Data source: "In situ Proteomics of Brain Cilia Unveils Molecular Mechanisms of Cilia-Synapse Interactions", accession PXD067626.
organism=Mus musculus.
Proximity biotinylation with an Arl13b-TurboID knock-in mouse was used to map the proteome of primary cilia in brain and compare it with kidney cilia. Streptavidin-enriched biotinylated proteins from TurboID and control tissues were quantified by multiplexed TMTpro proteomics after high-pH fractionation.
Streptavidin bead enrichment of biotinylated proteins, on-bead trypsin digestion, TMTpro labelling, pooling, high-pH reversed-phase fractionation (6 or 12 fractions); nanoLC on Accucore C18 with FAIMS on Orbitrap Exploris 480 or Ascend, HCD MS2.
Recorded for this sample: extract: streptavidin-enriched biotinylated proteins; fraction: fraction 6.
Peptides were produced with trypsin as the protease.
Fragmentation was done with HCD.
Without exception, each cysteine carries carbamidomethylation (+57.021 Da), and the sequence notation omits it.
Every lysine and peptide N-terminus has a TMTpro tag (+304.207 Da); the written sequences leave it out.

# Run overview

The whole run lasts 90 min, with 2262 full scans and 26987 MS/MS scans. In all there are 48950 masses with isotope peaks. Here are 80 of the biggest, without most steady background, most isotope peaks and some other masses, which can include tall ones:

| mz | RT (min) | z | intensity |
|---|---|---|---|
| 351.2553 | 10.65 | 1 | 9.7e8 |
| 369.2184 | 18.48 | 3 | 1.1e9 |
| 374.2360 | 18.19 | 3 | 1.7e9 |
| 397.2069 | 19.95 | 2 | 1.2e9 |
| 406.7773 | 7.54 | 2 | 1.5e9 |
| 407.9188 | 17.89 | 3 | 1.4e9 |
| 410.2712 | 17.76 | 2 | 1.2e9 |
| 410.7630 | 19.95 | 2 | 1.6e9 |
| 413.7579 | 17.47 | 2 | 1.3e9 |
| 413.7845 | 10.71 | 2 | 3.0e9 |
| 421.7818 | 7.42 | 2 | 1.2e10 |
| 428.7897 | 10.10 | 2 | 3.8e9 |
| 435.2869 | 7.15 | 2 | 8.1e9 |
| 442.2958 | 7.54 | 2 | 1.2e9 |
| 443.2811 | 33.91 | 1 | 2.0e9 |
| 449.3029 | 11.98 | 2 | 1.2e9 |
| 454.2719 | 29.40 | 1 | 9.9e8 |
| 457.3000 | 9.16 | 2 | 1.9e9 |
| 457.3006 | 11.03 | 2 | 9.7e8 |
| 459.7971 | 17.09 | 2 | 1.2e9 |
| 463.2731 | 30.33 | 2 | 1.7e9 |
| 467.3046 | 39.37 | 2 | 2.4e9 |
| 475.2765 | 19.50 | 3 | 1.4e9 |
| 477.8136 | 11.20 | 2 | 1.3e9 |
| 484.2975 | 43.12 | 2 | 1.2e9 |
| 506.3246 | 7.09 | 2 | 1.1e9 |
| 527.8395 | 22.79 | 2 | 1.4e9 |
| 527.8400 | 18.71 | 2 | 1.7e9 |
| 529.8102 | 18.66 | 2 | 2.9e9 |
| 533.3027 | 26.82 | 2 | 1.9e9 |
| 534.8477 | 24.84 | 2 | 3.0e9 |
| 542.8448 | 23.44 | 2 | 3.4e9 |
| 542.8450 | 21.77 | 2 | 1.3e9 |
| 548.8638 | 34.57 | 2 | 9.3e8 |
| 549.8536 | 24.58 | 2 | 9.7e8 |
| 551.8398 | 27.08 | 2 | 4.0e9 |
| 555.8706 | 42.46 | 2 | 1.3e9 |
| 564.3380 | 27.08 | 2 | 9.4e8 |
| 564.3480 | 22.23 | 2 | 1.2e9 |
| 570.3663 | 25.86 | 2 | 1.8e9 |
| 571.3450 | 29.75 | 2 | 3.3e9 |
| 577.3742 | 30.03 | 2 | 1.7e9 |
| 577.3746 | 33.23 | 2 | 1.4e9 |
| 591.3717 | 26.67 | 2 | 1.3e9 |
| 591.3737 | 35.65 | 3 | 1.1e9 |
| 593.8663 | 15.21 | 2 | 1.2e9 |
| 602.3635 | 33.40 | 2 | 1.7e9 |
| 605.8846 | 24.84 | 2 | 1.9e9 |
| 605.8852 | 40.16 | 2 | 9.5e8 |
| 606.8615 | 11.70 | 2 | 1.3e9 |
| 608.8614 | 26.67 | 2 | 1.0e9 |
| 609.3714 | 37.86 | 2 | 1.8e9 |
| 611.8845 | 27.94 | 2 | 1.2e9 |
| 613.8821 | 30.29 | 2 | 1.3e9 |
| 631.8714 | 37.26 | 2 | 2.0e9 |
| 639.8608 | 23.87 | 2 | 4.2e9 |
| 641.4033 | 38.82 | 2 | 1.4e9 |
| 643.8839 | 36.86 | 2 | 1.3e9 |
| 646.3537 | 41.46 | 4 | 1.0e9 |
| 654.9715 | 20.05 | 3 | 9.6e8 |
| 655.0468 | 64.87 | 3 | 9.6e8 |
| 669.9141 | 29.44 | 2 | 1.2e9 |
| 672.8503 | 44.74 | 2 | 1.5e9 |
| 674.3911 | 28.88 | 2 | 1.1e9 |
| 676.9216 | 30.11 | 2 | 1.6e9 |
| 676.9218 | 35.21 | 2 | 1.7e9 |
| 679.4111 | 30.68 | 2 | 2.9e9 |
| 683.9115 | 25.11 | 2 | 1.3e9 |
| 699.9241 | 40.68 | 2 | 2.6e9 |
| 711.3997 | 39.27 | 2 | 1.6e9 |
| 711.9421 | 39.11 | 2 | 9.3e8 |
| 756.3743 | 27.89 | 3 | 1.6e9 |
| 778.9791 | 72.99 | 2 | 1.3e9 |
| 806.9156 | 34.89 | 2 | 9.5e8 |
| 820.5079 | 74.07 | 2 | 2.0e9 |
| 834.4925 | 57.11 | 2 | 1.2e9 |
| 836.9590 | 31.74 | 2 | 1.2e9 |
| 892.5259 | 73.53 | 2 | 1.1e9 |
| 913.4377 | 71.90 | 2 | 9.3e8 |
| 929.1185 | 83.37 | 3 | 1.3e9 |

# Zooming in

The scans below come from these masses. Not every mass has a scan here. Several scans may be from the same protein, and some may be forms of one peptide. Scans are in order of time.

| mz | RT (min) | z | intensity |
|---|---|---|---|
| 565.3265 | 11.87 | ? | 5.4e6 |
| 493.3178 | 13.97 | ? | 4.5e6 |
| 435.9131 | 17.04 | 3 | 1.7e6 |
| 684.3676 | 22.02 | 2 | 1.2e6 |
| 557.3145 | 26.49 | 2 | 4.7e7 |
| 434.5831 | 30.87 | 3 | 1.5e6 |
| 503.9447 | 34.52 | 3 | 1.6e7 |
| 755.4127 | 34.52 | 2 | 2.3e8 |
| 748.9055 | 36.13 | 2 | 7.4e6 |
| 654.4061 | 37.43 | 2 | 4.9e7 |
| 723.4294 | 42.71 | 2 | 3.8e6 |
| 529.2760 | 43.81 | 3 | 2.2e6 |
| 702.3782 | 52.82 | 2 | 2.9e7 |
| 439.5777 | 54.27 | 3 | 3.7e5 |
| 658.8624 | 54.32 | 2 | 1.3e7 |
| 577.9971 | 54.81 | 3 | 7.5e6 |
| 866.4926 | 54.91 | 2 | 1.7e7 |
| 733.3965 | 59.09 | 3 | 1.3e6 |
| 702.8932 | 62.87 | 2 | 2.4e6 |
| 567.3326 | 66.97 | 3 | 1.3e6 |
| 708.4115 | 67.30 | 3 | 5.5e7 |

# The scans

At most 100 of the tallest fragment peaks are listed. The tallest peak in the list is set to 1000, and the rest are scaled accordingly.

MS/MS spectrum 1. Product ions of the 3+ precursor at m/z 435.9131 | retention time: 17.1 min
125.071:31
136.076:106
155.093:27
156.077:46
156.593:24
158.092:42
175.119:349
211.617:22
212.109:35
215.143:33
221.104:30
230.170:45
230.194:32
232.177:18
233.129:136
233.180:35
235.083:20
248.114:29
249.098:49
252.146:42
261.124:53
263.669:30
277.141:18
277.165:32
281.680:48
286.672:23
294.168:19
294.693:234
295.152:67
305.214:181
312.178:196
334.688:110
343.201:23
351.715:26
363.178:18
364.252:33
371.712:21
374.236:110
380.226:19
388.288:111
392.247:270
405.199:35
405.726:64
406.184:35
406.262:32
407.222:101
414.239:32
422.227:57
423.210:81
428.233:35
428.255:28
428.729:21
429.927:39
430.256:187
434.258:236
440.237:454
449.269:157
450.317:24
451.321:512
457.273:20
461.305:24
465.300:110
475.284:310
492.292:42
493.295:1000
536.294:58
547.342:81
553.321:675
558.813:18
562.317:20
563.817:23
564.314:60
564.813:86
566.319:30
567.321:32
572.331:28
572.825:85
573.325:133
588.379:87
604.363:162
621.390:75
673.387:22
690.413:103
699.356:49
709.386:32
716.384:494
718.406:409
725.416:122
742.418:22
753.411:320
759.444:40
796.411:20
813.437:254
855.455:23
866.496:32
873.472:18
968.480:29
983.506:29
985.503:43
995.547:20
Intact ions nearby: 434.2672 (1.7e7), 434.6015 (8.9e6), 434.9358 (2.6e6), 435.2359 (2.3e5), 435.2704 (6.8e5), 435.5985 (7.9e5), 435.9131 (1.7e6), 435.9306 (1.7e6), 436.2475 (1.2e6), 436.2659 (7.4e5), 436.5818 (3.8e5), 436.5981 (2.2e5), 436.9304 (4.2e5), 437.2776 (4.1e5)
Assigned peaks: {"136.076": "imm. Y", "156.593": "y2++", "158.092": "y1-NH3", "175.119": "y1", "212.109": "y3-NH3++", "233.129": "internal PY-CO", "261.124": "internal PY", "277.165": "y4++", "294.168": "y2-H2O", "295.152": "y2-NH3", "305.214": "cleaved tag", "312.178": "y2", "364.252": "a1", "392.247": "b1", "407.222": "y6++", "422.227": "y3-H2O", "423.210": "y3-NH3", "440.237": "y3", "465.300": "a2", "475.284": "b2-H2O", "493.295": "b2", "536.294": "y4-NH3", "553.321": "y4", "699.356": "y5-NH3", "716.384": "y5", "725.416": "a4", "753.411": "b4", "796.411": "y6-NH3", "813.437": "y6", "866.496": "b5"}
Suggested sequence: STPYLQHR
Estimated confidence: almost certain
Next best: none
Protein: NCK-interacting protein with SH3 domain (Nckipsd, Q9ESJ4)

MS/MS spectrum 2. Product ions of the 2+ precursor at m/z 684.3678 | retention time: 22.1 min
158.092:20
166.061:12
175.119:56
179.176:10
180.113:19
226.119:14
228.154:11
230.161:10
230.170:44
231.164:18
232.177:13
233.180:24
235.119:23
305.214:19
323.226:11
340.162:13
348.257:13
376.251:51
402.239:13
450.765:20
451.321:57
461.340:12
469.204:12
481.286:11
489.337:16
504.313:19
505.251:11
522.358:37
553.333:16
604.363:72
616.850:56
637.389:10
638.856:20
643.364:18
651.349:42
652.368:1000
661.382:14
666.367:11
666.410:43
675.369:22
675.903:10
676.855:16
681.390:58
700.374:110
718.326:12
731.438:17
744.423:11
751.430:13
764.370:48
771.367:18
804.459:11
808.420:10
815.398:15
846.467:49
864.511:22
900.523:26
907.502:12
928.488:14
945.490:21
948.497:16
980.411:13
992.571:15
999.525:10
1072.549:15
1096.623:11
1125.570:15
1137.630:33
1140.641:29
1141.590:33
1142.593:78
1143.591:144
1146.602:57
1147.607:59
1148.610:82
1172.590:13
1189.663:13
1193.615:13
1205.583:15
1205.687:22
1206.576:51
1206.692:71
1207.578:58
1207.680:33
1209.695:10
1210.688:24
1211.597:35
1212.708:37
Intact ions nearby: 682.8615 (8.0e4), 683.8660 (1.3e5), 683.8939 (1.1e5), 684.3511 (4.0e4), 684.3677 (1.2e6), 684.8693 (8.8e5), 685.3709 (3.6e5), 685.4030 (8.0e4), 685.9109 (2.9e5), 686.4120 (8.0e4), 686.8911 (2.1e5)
Assigned peaks: {"158.092": "y1-NH3", "175.119": "y1", "305.214": "cleaved tag", "348.257": "a1", "376.251": "b1", "461.340": "a2", "489.337": "b2", "604.363": "b3", "652.368": "prec-CH4SO++", "661.382": "b4", "675.369": "prec-H2O++", "700.374": "y7-CH4SO", "744.423": "b5-CH4SO", "764.370": "y7", "808.420": "b5", "815.398": "y8-CH4SO", "928.488": "y9-CH4SO", "945.490": "b7-CH4SO", "1193.615": "b9"}
Suggested sequence: AIDGM(ox)NSIAR
Estimated confidence: more likely than not
Next best: none
Protein: V-type proton ATPase subunit B, brain isoform (Atp6v1b2, P62814), if the peptide is right

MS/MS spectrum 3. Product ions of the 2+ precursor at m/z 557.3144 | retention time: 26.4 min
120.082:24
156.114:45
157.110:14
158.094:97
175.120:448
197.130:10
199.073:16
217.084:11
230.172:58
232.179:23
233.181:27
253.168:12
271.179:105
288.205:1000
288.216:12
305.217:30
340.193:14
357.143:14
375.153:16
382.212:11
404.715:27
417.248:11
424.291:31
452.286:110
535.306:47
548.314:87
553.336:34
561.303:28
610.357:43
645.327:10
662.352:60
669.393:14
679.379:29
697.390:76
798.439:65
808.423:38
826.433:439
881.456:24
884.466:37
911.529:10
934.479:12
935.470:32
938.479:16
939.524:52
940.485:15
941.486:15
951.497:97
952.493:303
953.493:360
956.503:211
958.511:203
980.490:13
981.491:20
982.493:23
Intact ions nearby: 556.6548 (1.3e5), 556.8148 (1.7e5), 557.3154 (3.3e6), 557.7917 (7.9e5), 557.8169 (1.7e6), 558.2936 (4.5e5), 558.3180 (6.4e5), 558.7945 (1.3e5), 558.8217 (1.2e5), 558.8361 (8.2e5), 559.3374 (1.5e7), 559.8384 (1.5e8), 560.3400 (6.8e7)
Assigned peaks: {"120.082": "imm. F", "157.110": "y1-H2O", "158.094": "y1-NH3", "175.120": "y1", "199.073": "internal SE-H2O", "217.084": "internal SE", "271.179": "y2-NH3", "288.205": "y2", "305.217": "cleaved tag", "375.153": "internal TGSE", "417.248": "y3", "424.291": "a1", "452.286": "b1", "548.314": "prec-H2O++", "553.336": "b2", "561.303": "y5", "610.357": "b3", "645.327": "y6-NH3", "662.352": "y6", "669.393": "a4", "679.379": "b4-H2O", "697.390": "b4", "798.439": "a5", "808.423": "b5-H2O", "826.433": "b5", "911.529": "a6", "939.524": "b6"}
Suggested sequence: FTGSEIR
Estimated confidence: almost certain
Next best: none
Protein: Cytochrome b-c1 complex subunit 1, mitochondrial (Uqcrc1, Q9CZ13) (or a close relative)

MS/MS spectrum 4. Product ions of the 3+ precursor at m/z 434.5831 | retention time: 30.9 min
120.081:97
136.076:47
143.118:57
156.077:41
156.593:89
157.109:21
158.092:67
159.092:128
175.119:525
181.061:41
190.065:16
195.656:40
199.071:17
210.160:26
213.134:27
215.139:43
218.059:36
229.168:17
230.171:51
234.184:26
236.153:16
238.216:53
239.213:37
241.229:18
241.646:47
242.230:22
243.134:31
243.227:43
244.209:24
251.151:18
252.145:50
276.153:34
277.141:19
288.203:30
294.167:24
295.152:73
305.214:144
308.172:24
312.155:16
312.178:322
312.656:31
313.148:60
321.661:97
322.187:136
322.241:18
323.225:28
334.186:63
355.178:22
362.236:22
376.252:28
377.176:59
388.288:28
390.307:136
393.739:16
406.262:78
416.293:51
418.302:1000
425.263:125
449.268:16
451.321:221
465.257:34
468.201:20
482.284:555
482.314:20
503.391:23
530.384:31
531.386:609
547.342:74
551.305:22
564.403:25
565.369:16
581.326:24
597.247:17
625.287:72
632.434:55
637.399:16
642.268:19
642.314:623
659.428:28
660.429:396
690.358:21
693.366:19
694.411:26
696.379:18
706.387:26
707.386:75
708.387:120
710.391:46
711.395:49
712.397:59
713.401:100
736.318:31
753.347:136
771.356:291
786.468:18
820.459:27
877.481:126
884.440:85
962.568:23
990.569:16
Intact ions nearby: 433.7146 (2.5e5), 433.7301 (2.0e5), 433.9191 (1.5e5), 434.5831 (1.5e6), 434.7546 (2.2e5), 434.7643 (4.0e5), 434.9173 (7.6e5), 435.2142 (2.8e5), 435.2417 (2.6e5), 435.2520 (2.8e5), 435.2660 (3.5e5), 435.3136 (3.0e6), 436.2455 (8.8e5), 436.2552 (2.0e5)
Assigned peaks: {"156.593": "y2++", "157.109": "y1-H2O", "158.092": "y1-NH3", "175.119": "y1", "190.065": "internal CG-CO", "213.134": "y3++", "215.139": "internal LE-CO", "218.059": "internal CG", "241.646": "y4++", "243.134": "internal LE", "251.151": "internal IH", "294.167": "y2-H2O", "295.152": "y2-NH3", "305.214": "cleaved tag", "308.172": "internal GIH", "312.178": "y2", "313.148": "y5-NH3++", "321.661": "y5++", "377.176": "y6-H2O++", "390.307": "a1", "418.302": "b1", "425.263": "y3", "465.257": "y4-NH3", "468.201": "internal CGIH", "482.284": "y4", "503.391": "a2", "531.386": "b2", "625.287": "y5-NH3", "632.434": "a3", "642.314": "y5", "660.429": "b3", "753.347": "y6-H2O", "771.356": "y6", "820.459": "b4", "877.481": "b5", "884.440": "y7", "962.568": "a6", "990.569": "b6"}
Suggested sequence: ILECGIHR
Estimated confidence: almost certain
Next best: none
Protein: Nuclear transcription factor, X-box binding-like 1 (Nfxl1, E9Q8I7)

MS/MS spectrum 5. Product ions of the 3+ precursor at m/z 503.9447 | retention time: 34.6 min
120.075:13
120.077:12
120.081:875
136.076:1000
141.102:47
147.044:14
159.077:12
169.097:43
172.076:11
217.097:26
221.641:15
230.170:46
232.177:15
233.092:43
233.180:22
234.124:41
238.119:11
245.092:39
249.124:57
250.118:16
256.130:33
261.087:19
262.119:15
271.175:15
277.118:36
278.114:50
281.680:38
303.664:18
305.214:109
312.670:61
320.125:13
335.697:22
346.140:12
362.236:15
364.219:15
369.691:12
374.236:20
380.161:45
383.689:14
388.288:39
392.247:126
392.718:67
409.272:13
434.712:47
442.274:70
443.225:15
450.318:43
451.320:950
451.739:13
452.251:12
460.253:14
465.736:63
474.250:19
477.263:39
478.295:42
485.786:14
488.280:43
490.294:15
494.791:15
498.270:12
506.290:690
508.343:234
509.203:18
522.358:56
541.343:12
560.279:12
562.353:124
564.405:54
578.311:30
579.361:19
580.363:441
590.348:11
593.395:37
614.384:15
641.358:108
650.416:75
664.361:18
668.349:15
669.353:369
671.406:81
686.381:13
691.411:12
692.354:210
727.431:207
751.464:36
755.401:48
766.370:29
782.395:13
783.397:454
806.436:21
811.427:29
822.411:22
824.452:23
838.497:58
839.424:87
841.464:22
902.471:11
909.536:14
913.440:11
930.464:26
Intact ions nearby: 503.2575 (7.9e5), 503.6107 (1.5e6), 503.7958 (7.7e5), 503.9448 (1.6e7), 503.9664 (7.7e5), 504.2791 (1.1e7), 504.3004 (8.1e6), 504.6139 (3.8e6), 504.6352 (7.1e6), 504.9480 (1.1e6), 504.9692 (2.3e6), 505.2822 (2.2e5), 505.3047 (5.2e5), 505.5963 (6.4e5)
Assigned peaks: {"120.081": "imm. F", "136.076": "imm. Y", "234.124": "internal NF-CO", "249.124": "internal FE-CO", "250.118": "internal NY-CO", "262.119": "internal NF", "277.118": "internal FE", "278.114": "internal NY", "281.680": "y2-H2O++", "305.214": "cleaved tag", "364.219": "y3++", "392.247": "b1", "451.320": "y1", "478.295": "a2", "488.280": "b2-H2O", "498.270": "prec-NH3+++", "506.290": "b2", "562.353": "y2-H2O", "580.363": "y2", "641.358": "a3", "669.353": "b3", "727.431": "y3", "755.401": "a4", "766.370": "b4-NH3", "783.397": "b4", "824.452": "y4-NH3", "902.471": "a5", "913.440": "b5-NH3", "930.464": "b5"}
Suggested sequence: SNYNFEK
Estimated confidence: almost certain
Next best: none
Protein: GTP-binding nuclear protein Ran (Ran, P62827) (or a close relative)

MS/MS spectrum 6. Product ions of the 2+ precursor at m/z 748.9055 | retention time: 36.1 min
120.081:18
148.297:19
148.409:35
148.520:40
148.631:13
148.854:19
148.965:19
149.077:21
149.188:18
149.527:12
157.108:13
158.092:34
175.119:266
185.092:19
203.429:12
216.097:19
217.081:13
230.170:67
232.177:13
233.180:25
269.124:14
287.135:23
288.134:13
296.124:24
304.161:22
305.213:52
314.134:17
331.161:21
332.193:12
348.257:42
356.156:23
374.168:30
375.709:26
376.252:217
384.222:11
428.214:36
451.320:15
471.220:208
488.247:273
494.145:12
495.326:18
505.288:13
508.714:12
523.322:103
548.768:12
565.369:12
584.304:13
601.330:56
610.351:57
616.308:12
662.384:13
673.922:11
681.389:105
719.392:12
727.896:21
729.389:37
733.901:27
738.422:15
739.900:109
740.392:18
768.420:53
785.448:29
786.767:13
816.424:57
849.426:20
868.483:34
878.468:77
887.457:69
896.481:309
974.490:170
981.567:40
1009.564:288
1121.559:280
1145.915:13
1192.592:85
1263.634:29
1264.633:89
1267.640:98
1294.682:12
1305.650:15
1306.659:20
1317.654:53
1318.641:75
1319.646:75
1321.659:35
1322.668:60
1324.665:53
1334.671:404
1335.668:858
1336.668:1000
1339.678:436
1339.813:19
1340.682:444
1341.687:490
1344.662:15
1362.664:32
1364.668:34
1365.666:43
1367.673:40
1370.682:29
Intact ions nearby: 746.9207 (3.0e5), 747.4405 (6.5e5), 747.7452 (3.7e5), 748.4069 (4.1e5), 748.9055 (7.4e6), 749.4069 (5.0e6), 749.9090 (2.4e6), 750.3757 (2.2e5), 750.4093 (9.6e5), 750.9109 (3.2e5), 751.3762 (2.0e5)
Assigned peaks: {"120.081": "imm. F", "157.108": "y1-H2O", "158.092": "y1-NH3", "175.119": "y1", "287.135": "y2-NH3", "296.124": "internal PSE-H2O", "304.161": "y2", "305.213": "cleaved tag", "314.134": "internal PSE", "348.257": "a1", "374.168": "y3-NH3", "376.252": "b1", "471.220": "y4-NH3", "488.247": "y4", "495.326": "a2", "523.322": "b2", "584.304": "y5-NH3", "601.330": "y5", "610.351": "b3", "681.389": "b4", "729.389": "y6", "739.900": "prec-H2O++", "740.392": "prec-NH3++", "768.420": "b5", "816.424": "y7", "868.483": "a6", "878.468": "b6-H2O", "887.457": "y8", "896.481": "b6", "974.490": "y9", "981.567": "a7", "1009.564": "b7", "1121.559": "y10"}
Suggested sequence: AFSASQIPSER
Estimated confidence: almost certain
Next best: none
Protein: Phosphatidylinositol 4-phosphate 5-kinase type-1 gamma (Pip5k1c, O70161)

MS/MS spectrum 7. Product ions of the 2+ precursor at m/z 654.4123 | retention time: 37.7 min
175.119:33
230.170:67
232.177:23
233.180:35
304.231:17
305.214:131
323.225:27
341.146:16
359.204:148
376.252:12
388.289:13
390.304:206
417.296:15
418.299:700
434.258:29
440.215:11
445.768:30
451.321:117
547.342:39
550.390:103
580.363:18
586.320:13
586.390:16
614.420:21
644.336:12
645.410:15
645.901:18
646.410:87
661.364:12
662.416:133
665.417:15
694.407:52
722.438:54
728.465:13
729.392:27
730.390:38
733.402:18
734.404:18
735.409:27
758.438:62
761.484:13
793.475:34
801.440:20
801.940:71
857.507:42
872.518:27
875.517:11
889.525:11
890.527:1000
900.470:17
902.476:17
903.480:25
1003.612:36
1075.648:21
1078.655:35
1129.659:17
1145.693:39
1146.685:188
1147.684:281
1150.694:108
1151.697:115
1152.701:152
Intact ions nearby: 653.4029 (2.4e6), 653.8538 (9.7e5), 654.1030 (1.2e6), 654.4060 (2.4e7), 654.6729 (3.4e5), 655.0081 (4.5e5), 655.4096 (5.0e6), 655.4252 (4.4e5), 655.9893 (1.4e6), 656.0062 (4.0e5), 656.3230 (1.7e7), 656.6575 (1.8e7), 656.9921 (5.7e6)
Assigned peaks: {"305.214": "cleaved tag", "341.146": "internal PAGD", "390.304": "a1", "418.299": "b1", "440.215": "internal PAGDV", "445.768": "y6++", "451.321": "y1", "550.390": "y2", "586.390": "b3", "645.410": "prec-H2O++", "645.901": "prec-NH3++", "665.417": "y3", "722.438": "y4", "758.438": "b5", "793.475": "y5", "857.507": "b6", "872.518": "y6-H2O", "890.527": "y6"}
Suggested sequence: IPAGDVK
Estimated confidence: almost certain
Next best: none
Protein: Ubiquitin carboxyl-terminal hydrolase 32 (Usp32, F8VPZ3)

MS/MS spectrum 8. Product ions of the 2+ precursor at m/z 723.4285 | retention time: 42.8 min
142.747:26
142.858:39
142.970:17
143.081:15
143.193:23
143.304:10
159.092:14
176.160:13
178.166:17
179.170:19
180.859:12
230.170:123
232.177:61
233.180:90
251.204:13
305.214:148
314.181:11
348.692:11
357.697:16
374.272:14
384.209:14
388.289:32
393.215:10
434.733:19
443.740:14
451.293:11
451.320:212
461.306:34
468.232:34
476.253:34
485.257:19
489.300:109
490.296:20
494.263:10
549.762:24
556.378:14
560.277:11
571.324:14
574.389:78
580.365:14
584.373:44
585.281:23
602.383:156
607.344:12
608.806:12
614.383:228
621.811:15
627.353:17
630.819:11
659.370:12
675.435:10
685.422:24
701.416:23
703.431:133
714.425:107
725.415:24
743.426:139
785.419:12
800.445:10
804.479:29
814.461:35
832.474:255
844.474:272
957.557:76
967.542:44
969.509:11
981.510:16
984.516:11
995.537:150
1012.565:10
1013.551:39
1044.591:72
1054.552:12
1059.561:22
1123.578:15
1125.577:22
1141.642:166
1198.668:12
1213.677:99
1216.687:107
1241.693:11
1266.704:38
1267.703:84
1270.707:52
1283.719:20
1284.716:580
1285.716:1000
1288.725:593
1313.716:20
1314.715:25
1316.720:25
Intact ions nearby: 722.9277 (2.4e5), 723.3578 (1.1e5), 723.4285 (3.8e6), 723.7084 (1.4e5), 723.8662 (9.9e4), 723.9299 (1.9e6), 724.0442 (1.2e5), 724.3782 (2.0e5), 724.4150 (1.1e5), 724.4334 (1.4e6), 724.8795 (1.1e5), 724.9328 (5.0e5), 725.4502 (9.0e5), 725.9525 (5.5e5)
Assigned peaks: {"305.214": "cleaved tag", "374.272": "a1", "451.320": "y1", "461.306": "a2", "489.300": "b2", "574.389": "a3", "584.373": "b3-H2O", "602.383": "b3", "614.383": "y2", "675.435": "a4", "685.422": "b4-H2O", "703.431": "b4", "714.425": "prec-H2O++", "725.415": "y3-H2O", "743.426": "y3", "804.479": "a5", "814.461": "b5-H2O", "832.474": "b5", "844.474": "y4", "957.557": "y5", "967.542": "a6", "995.537": "b6", "1044.591": "y6"}
Suggested sequence: PSLTEYK
Estimated confidence: almost certain
Next best: none
Protein: IQ calmodulin-binding motif-containing protein 1 (Iqcb1, Q8BP00)

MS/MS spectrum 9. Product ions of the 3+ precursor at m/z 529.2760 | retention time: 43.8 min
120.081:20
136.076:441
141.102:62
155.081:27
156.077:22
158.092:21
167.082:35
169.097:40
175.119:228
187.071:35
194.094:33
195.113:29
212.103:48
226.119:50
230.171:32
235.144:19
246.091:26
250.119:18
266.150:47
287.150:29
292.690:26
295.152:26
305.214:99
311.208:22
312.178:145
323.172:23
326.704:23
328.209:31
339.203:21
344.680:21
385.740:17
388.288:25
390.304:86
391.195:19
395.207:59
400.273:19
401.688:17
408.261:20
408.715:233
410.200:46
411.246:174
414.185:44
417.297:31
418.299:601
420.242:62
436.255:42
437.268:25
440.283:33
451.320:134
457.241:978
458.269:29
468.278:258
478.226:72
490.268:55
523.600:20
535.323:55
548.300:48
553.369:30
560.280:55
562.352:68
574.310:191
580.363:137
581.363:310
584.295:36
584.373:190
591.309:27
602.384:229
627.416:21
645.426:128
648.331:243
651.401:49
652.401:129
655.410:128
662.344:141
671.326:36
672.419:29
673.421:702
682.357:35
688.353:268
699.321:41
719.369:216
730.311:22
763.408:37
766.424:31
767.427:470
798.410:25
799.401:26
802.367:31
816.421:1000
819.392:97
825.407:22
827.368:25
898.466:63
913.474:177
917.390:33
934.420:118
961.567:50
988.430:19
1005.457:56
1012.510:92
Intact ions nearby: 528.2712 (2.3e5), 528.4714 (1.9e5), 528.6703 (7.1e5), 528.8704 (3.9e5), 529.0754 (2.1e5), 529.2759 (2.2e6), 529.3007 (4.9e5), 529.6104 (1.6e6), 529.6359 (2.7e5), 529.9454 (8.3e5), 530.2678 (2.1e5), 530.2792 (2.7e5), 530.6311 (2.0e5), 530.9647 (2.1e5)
Assigned peaks: {"136.076": "imm. Y", "158.092": "y1-NH3", "175.119": "y1", "295.152": "y2-NH3", "305.214": "cleaved tag", "312.178": "y2", "344.680": "y5++", "401.688": "y6-NH3++", "410.200": "y6++", "411.246": "y3", "440.283": "a1", "468.278": "b1", "523.600": "prec-NH3+++", "553.369": "a2", "574.310": "y4", "581.363": "b2", "652.401": "b3", "671.326": "y5-NH3", "688.353": "y5", "767.427": "b4", "802.367": "y6-NH3", "819.392": "y6", "898.466": "b5", "917.390": "y7-NH3", "934.420": "y7", "988.430": "y8-NH3", "1005.457": "y8", "1012.510": "b6"}
Suggested sequence: YLADMNYVHR
Estimated confidence: almost certain
Next best: none
Protein: Ephrin type-B receptor 2 (Ephb2, P54763)

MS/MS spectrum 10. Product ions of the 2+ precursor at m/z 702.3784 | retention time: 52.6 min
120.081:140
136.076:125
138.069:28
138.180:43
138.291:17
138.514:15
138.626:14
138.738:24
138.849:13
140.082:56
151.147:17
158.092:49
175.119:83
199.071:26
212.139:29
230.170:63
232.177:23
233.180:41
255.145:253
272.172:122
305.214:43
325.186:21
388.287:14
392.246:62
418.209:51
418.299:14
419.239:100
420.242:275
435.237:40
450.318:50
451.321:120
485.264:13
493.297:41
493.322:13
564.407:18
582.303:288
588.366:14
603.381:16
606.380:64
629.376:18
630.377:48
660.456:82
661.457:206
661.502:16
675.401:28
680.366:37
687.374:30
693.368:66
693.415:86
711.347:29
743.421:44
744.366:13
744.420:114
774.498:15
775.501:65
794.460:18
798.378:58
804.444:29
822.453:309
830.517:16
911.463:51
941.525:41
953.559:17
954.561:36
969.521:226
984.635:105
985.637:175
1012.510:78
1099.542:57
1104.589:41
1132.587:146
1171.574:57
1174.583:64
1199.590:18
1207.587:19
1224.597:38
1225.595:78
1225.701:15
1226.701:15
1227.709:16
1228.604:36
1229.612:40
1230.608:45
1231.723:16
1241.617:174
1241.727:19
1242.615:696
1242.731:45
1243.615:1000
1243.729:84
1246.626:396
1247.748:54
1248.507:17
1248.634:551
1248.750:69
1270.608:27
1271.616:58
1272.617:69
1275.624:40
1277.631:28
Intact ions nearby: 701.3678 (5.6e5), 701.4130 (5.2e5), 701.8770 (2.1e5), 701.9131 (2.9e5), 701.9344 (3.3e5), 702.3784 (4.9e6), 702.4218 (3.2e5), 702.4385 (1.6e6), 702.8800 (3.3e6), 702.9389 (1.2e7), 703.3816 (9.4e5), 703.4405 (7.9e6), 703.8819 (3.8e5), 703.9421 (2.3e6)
Assigned peaks: {"120.081": "imm. F", "136.076": "imm. Y", "158.092": "y1-NH3", "175.119": "y1", "255.145": "y2-NH3", "272.172": "y2", "305.214": "cleaved tag", "392.246": "b1", "418.209": "y3-NH3", "435.237": "y3", "493.297": "b2", "582.303": "y4", "588.366": "b3-H2O", "606.380": "b3", "675.401": "b4-H2O", "693.368": "prec-H2O++", "693.415": "b4", "711.347": "y5", "794.460": "a5", "798.378": "y6", "804.444": "b5-H2O", "822.453": "b5", "911.463": "y7", "941.525": "a6", "969.521": "b6", "1012.510": "y8", "1104.589": "a7", "1132.587": "b7"}
Suggested sequence: STLSEFYPR
Estimated confidence: almost certain
Next best: none
Protein: V-type proton ATPase subunit B, brain isoform (Atp6v1b2, P62814)

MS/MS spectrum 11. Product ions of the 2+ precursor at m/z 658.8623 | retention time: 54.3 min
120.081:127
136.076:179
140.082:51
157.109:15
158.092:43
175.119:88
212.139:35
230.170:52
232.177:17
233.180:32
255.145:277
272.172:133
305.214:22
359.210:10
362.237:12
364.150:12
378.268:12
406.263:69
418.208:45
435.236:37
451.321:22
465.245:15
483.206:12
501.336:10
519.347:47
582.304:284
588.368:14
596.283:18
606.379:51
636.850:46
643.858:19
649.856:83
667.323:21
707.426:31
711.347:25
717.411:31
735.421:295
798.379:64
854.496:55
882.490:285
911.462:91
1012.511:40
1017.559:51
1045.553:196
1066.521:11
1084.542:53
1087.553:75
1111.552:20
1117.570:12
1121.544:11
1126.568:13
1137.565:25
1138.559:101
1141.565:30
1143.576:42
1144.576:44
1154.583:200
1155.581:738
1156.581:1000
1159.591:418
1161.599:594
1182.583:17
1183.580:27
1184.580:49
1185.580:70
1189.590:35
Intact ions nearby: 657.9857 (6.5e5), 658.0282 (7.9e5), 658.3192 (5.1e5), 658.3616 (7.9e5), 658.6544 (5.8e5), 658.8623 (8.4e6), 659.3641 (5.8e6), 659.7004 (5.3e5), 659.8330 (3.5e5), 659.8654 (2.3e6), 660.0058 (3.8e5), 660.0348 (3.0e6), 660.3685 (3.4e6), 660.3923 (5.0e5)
Relative to scan 10, this peptide measures about 87.03 Da lighter. Recurring here: that scan's y1, y2, y3, y4, y5, y6 and y7. Moved by the same mass: that scan's b2 to 406.263 (b1 here), b3 to 519.347 (b2 here), b4 to 606.379 (b3 here), b5 to 735.421 (b4 here), b6 to 882.490 (b5 here).
Assigned peaks: {"120.081": "imm. F", "136.076": "imm. Y", "157.109": "y1-H2O", "158.092": "y1-NH3", "175.119": "y1", "255.145": "y2-NH3", "272.172": "y2", "305.214": "cleaved tag", "364.150": "internal SEF", "378.268": "a1", "406.263": "b1", "418.208": "y3-NH3", "435.236": "y3", "501.336": "b2-H2O", "519.347": "b2", "582.304": "y4", "588.368": "b3-H2O", "606.379": "b3", "649.856": "prec-H2O++", "707.426": "a4", "711.347": "y5", "717.411": "b4-H2O", "735.421": "b4", "798.379": "y6", "854.496": "a5", "882.490": "b5", "911.462": "y7", "1017.559": "a6", "1045.553": "b6"}
Suggested sequence: TLSEFYPR
Estimated confidence: almost certain
Next best: none
Protein: V-type proton ATPase subunit B, brain isoform (Atp6v1b2, P62814)

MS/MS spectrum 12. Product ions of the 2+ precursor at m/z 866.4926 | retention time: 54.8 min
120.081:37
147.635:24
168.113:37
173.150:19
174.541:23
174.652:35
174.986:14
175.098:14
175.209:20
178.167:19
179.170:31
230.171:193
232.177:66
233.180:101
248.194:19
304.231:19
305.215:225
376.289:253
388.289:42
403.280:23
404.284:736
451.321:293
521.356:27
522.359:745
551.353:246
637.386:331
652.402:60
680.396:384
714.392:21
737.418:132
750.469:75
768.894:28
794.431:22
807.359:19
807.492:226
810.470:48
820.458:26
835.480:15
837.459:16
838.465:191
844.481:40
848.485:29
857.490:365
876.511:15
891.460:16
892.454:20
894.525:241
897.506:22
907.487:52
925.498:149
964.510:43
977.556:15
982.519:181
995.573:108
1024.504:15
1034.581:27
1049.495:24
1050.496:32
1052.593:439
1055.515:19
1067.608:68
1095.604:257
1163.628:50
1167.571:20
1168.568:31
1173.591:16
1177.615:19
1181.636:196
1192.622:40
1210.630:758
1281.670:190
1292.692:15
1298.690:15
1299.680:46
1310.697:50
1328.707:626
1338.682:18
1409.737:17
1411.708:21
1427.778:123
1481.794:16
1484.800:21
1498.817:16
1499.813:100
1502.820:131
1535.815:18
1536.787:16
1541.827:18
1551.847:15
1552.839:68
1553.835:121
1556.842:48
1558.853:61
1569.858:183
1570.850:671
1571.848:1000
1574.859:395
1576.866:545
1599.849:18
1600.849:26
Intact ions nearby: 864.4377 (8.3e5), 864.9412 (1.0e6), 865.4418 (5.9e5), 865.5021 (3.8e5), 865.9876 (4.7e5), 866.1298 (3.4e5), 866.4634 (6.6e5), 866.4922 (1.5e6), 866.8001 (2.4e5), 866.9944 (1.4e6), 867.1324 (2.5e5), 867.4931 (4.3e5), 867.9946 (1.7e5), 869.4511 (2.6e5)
Assigned peaks: {"120.081": "imm. F", "305.215": "cleaved tag", "376.289": "a1", "404.284": "b1", "451.321": "y1", "522.359": "y2", "551.353": "b2", "637.386": "y3", "652.402": "a3", "680.396": "b3", "737.418": "b4", "750.469": "y4", "807.492": "y5", "810.470": "a5", "820.458": "b5-H2O", "838.465": "b5", "857.490": "prec-H2O++", "876.511": "y6-H2O", "894.525": "y6", "897.506": "a6", "907.487": "b6-H2O", "925.498": "b6", "964.510": "b7-H2O", "977.556": "y7-H2O", "982.519": "b7", "995.573": "y7", "1034.581": "y8-H2O", "1052.593": "y8", "1067.608": "a8", "1095.604": "b8", "1163.628": "y9-H2O", "1181.636": "y9", "1192.622": "b9-H2O", "1210.630": "b9", "1281.670": "b10", "1310.697": "y10-H2O", "1328.707": "y10"}
Suggested sequence: VFEGTSGIDAK
Estimated confidence: almost certain
Next best: none
Protein: V-type proton ATPase subunit B, brain isoform (Atp6v1b2, P62814)

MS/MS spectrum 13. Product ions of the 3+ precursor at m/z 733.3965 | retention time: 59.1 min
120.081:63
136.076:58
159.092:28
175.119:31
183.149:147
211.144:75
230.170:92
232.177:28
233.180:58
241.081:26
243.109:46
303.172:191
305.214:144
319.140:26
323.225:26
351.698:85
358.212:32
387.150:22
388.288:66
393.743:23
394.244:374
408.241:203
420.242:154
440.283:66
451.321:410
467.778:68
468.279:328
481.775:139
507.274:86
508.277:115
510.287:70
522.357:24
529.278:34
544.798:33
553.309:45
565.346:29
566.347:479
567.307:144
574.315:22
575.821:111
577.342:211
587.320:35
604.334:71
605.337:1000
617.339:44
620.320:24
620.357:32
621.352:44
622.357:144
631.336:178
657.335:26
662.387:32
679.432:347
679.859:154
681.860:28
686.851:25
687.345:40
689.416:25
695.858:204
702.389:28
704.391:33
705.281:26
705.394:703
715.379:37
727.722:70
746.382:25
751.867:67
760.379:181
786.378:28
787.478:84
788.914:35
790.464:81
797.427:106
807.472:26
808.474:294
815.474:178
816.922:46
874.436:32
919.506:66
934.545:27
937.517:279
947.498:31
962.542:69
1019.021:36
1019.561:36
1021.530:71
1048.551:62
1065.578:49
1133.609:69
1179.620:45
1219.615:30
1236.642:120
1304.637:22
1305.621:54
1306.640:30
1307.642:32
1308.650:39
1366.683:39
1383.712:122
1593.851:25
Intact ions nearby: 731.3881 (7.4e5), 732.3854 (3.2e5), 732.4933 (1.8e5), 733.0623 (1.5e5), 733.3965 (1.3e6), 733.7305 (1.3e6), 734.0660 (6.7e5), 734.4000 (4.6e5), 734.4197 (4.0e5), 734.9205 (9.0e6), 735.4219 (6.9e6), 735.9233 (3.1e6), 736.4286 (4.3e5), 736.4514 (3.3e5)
Assigned peaks: {"120.081": "imm. F", "136.076": "imm. Y", "183.149": "internal PL-CO", "211.144": "internal PL", "243.109": "internal NQ", "303.172": "b2++", "305.214": "cleaved tag", "319.140": "internal FGN", "351.698": "b3++", "358.212": "internal PLF", "387.150": "internal QEE", "408.241": "b4++", "440.283": "a1", "451.321": "y1", "468.279": "b1", "481.775": "b5++", "510.287": "b6++", "529.278": "internal PLFGN", "566.347": "y2", "567.307": "b7++", "577.342": "a2", "605.337": "b2", "631.336": "b8++", "657.335": "internal PLFGNQ", "679.432": "y3", "686.851": "b9-H2O++", "687.345": "b9-NH3++", "695.858": "b9++", "702.389": "b3", "727.722": "prec-NH3+++", "751.867": "b10-NH3++", "760.379": "b10++", "787.478": "a4", "788.914": "y11-NH3++", "790.464": "y4-H2O", "797.427": "y11++", "808.474": "y4", "815.474": "b4", "816.922": "b11++", "874.436": "b12++", "919.506": "y5-H2O", "934.545": "a5", "937.517": "y5", "962.542": "b5", "1019.561": "b6", "1048.551": "y6-NH3", "1065.578": "y6", "1133.609": "b7", "1179.620": "y7", "1219.615": "y8-NH3", "1236.642": "y8", "1366.683": "y9-NH3", "1383.712": "y9", "1593.851": "y11"}
Suggested sequence: YHPLFGNQEELDK
Estimated confidence: almost certain
Next best: none
Protein: Arf-GAP with Rho-GAP domain, ANK repeat and PH domain-containing protein 1 (Arap1, Q4LDD4)

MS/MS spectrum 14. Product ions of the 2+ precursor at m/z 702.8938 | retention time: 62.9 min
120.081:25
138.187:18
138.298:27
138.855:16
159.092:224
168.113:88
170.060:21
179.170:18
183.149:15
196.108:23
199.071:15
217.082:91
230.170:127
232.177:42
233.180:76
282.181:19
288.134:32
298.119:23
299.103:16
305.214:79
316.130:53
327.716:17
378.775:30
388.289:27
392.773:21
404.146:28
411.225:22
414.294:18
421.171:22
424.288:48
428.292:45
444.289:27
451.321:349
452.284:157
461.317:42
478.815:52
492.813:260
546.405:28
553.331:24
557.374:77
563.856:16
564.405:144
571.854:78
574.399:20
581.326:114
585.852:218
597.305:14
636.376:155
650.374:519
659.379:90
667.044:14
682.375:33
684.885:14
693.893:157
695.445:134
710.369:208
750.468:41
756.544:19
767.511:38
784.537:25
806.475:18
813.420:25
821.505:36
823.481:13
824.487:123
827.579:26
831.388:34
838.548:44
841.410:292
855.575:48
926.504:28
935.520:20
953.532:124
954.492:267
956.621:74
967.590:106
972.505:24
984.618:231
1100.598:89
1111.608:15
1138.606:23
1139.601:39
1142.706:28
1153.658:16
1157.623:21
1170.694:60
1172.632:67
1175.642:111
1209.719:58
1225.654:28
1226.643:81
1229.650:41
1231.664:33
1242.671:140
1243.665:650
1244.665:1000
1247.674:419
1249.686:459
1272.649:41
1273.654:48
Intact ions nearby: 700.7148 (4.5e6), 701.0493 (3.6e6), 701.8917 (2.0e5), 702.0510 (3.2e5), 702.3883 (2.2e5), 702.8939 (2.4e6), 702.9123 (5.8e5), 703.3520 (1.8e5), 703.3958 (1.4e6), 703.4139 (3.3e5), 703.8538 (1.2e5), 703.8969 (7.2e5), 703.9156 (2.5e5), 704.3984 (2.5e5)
Assigned peaks: {"159.092": "imm. W", "217.082": "y2-H2O", "282.181": "internal PLA", "305.214": "cleaved tag", "392.773": "b4++", "411.225": "internal PLAE", "421.171": "y3", "428.292": "b5++", "461.317": "b1", "492.813": "b6++", "546.405": "a2", "557.374": "b2-NH3", "574.399": "b2", "585.852": "b7++", "597.305": "internal PLAEW", "650.374": "b8++", "693.893": "prec-H2O++", "756.544": "a4", "767.511": "b4-NH3", "784.537": "b4", "827.579": "a5", "831.388": "y7", "838.548": "b5-NH3", "855.575": "b5", "956.621": "a6", "967.590": "b6-NH3", "984.618": "b6", "1142.706": "a7", "1170.694": "b7"}
Suggested sequence: RIPLAEWES
Estimated confidence: almost certain
Next best: none
Protein: Cytochrome b-c1 complex subunit 1, mitochondrial (Uqcrc1, Q9CZ13)

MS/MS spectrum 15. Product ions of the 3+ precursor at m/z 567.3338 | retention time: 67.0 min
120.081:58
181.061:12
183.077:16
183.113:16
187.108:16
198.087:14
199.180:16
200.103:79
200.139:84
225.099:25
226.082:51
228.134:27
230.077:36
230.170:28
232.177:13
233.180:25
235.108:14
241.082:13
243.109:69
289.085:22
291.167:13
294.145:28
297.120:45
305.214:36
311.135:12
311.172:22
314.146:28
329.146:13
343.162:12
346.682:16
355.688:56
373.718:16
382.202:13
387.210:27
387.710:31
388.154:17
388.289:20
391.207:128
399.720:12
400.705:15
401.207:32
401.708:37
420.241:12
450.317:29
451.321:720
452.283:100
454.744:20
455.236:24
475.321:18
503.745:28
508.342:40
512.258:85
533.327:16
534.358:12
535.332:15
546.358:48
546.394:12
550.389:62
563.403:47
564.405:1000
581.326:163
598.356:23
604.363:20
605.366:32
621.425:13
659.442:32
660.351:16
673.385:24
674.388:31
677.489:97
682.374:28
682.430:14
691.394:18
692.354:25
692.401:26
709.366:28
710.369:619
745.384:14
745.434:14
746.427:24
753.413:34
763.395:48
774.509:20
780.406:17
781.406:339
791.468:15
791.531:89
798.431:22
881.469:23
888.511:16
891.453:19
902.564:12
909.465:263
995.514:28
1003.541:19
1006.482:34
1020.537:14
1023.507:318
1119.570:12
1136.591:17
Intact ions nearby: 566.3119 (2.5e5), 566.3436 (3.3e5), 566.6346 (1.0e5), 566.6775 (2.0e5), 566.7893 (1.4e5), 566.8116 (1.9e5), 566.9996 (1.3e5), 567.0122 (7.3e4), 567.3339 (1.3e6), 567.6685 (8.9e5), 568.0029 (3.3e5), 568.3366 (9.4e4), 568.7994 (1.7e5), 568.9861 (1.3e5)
Assigned peaks: {"120.081": "imm. F", "200.103": "internal AQ", "200.139": "internal NI-CO", "228.134": "internal NI", "243.109": "internal QN", "305.214": "cleaved tag", "311.135": "internal EAQ-H2O", "314.146": "internal AQN", "329.146": "internal EAQ", "451.321": "y1", "452.283": "b1", "546.394": "y2-H2O", "564.405": "y2", "581.326": "b2", "677.489": "y3", "682.374": "a3", "692.354": "b3-H2O", "710.369": "b3", "753.413": "a4", "763.395": "b4-H2O", "774.509": "y4-NH3", "781.406": "b4", "791.531": "y4", "881.469": "a5", "891.453": "b5-H2O", "902.564": "y5-NH3", "909.465": "b5", "995.514": "a6", "1006.482": "b6-NH3", "1023.507": "b6", "1119.570": "b7-NH3", "1136.591": "b7"}
Suggested sequence: FEEAQNILK
Estimated confidence: almost certain
Next best: none
Protein: E3 SUMO-protein ligase RanBP2 (Ranbp2, Q9ERU9)

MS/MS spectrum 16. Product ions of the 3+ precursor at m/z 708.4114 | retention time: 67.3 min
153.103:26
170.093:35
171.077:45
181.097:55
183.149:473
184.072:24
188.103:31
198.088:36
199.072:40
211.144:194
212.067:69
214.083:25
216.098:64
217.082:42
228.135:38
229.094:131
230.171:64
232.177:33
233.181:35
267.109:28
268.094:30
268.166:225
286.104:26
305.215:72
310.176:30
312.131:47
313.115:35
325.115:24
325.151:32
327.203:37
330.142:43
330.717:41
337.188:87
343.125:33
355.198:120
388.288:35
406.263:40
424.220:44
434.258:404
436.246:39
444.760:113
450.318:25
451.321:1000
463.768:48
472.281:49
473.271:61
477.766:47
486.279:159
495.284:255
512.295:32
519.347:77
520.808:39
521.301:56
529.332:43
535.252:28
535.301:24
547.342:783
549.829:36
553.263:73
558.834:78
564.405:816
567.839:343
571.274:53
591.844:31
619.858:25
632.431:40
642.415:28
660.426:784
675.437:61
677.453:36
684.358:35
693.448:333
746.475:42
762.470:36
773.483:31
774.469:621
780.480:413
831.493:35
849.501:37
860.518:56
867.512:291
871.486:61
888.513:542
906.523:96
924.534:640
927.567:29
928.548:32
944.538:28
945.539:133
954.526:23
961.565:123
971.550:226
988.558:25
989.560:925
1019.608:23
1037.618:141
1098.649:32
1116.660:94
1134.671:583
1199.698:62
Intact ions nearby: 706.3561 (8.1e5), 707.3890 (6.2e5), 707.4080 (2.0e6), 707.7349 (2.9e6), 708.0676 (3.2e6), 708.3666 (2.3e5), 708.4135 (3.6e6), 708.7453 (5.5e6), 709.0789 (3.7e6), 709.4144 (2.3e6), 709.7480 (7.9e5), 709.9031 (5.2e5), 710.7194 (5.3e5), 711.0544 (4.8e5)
Assigned peaks: {"183.149": "internal PL-CO", "188.103": "internal NT-CO", "198.088": "internal NT-H2O", "199.072": "internal SE-H2O", "211.144": "internal PL", "216.098": "internal NT", "217.082": "internal SE", "228.135": "internal IN", "229.094": "internal NN", "268.166": "internal PLG", "305.215": "cleaved tag", "312.131": "internal NNT-H2O", "330.142": "internal NNT", "355.198": "internal PLGS", "406.263": "a1", "434.258": "b1", "451.321": "y1", "519.347": "a2", "529.332": "b2-H2O", "547.342": "b2", "558.834": "y8-H2O++", "564.405": "y2", "567.839": "y8++", "571.274": "internal PLGSSE", "632.431": "a3", "642.415": "b3-H2O", "660.426": "b3", "675.437": "y3-H2O", "693.448": "y3", "746.475": "a4", "762.470": "y4-H2O", "774.469": "b4", "780.480": "y4", "849.501": "y5-H2O", "860.518": "a5", "867.512": "y5", "871.486": "b5-NH3", "888.513": "b5", "906.523": "y6-H2O", "924.534": "y6", "961.565": "a6", "971.550": "b6-H2O", "989.560": "b6", "1019.608": "y7-H2O", "1037.618": "y7", "1116.660": "y8-H2O", "1134.671": "y8", "1199.698": "b8"}
Suggested sequence: EIINNTPLGSSELK
Estimated confidence: almost certain
Next best: none
Protein: IQ calmodulin-binding motif-containing protein 1 (Iqcb1, Q8BP00)

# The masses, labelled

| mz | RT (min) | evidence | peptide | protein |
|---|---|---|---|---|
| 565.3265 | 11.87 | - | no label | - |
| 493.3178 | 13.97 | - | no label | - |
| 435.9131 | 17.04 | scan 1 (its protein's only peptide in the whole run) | STPYLQHR | Nckipsd (rests on one peptide) |
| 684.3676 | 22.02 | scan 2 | AIDGM(ox)NSIAR (uncertain) | Atp6v1b2, if the peptide is right |
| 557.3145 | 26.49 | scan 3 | FTGSEIR | Uqcrc1 (or a close relative) |
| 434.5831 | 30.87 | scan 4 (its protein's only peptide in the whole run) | ILECGIHR | Nfxl1 (rests on one peptide) |
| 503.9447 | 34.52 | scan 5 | SNYNFEK | Ran (or a close relative) |
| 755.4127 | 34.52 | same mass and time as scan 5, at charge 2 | SNYNFEK | Ran (or a close relative) |
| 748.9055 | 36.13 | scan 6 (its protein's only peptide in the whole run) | AFSASQIPSER | Pip5k1c (rests on one peptide) |
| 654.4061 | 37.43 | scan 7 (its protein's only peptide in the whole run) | IPAGDVK | Usp32 (rests on one peptide) |
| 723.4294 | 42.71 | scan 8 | PSLTEYK | Iqcb1 |
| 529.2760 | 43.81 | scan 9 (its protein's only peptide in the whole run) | YLADMNYVHR | Ephb2 (rests on one peptide) |
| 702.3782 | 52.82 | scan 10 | STLSEFYPR | Atp6v1b2 |
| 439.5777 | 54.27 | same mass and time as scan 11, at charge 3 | TLSEFYPR | Atp6v1b2 |
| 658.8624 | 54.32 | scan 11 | TLSEFYPR | Atp6v1b2 |
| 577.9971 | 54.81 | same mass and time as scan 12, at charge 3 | VFEGTSGIDAK | Atp6v1b2 |
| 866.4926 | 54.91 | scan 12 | VFEGTSGIDAK | Atp6v1b2 |
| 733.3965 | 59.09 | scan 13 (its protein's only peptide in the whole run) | YHPLFGNQEELDK | Arap1 (rests on one peptide) |
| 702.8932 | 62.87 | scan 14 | RIPLAEWES | Uqcrc1 |
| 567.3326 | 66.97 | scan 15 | FEEAQNILK | Ranbp2 |
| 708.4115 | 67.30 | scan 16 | EIINNTPLGSSELK | Iqcb1 |

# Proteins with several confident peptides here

- Scans 3 and 14: 2 peptides of Cytochrome b-c1 complex subunit 1, mitochondrial (Uqcrc1, Q9CZ13). These scans cover residues 270-276 and 423-431 of its 480 residues. 1 of the peptides could also come from a close relative.
- Scans 8 and 16: 2 peptides of IQ calmodulin-binding motif-containing protein 1 (Iqcb1, Q8BP00). These scans cover residues 34-47 and 412-418 of its 598 residues.
- Scans 10, 11 and 12: 3 peptides of V-type proton ATPase subunit B, brain isoform (Atp6v1b2, P62814). These scans cover residues 98-108 and 498-506 of its 511 residues. Scan 2 may belong here too.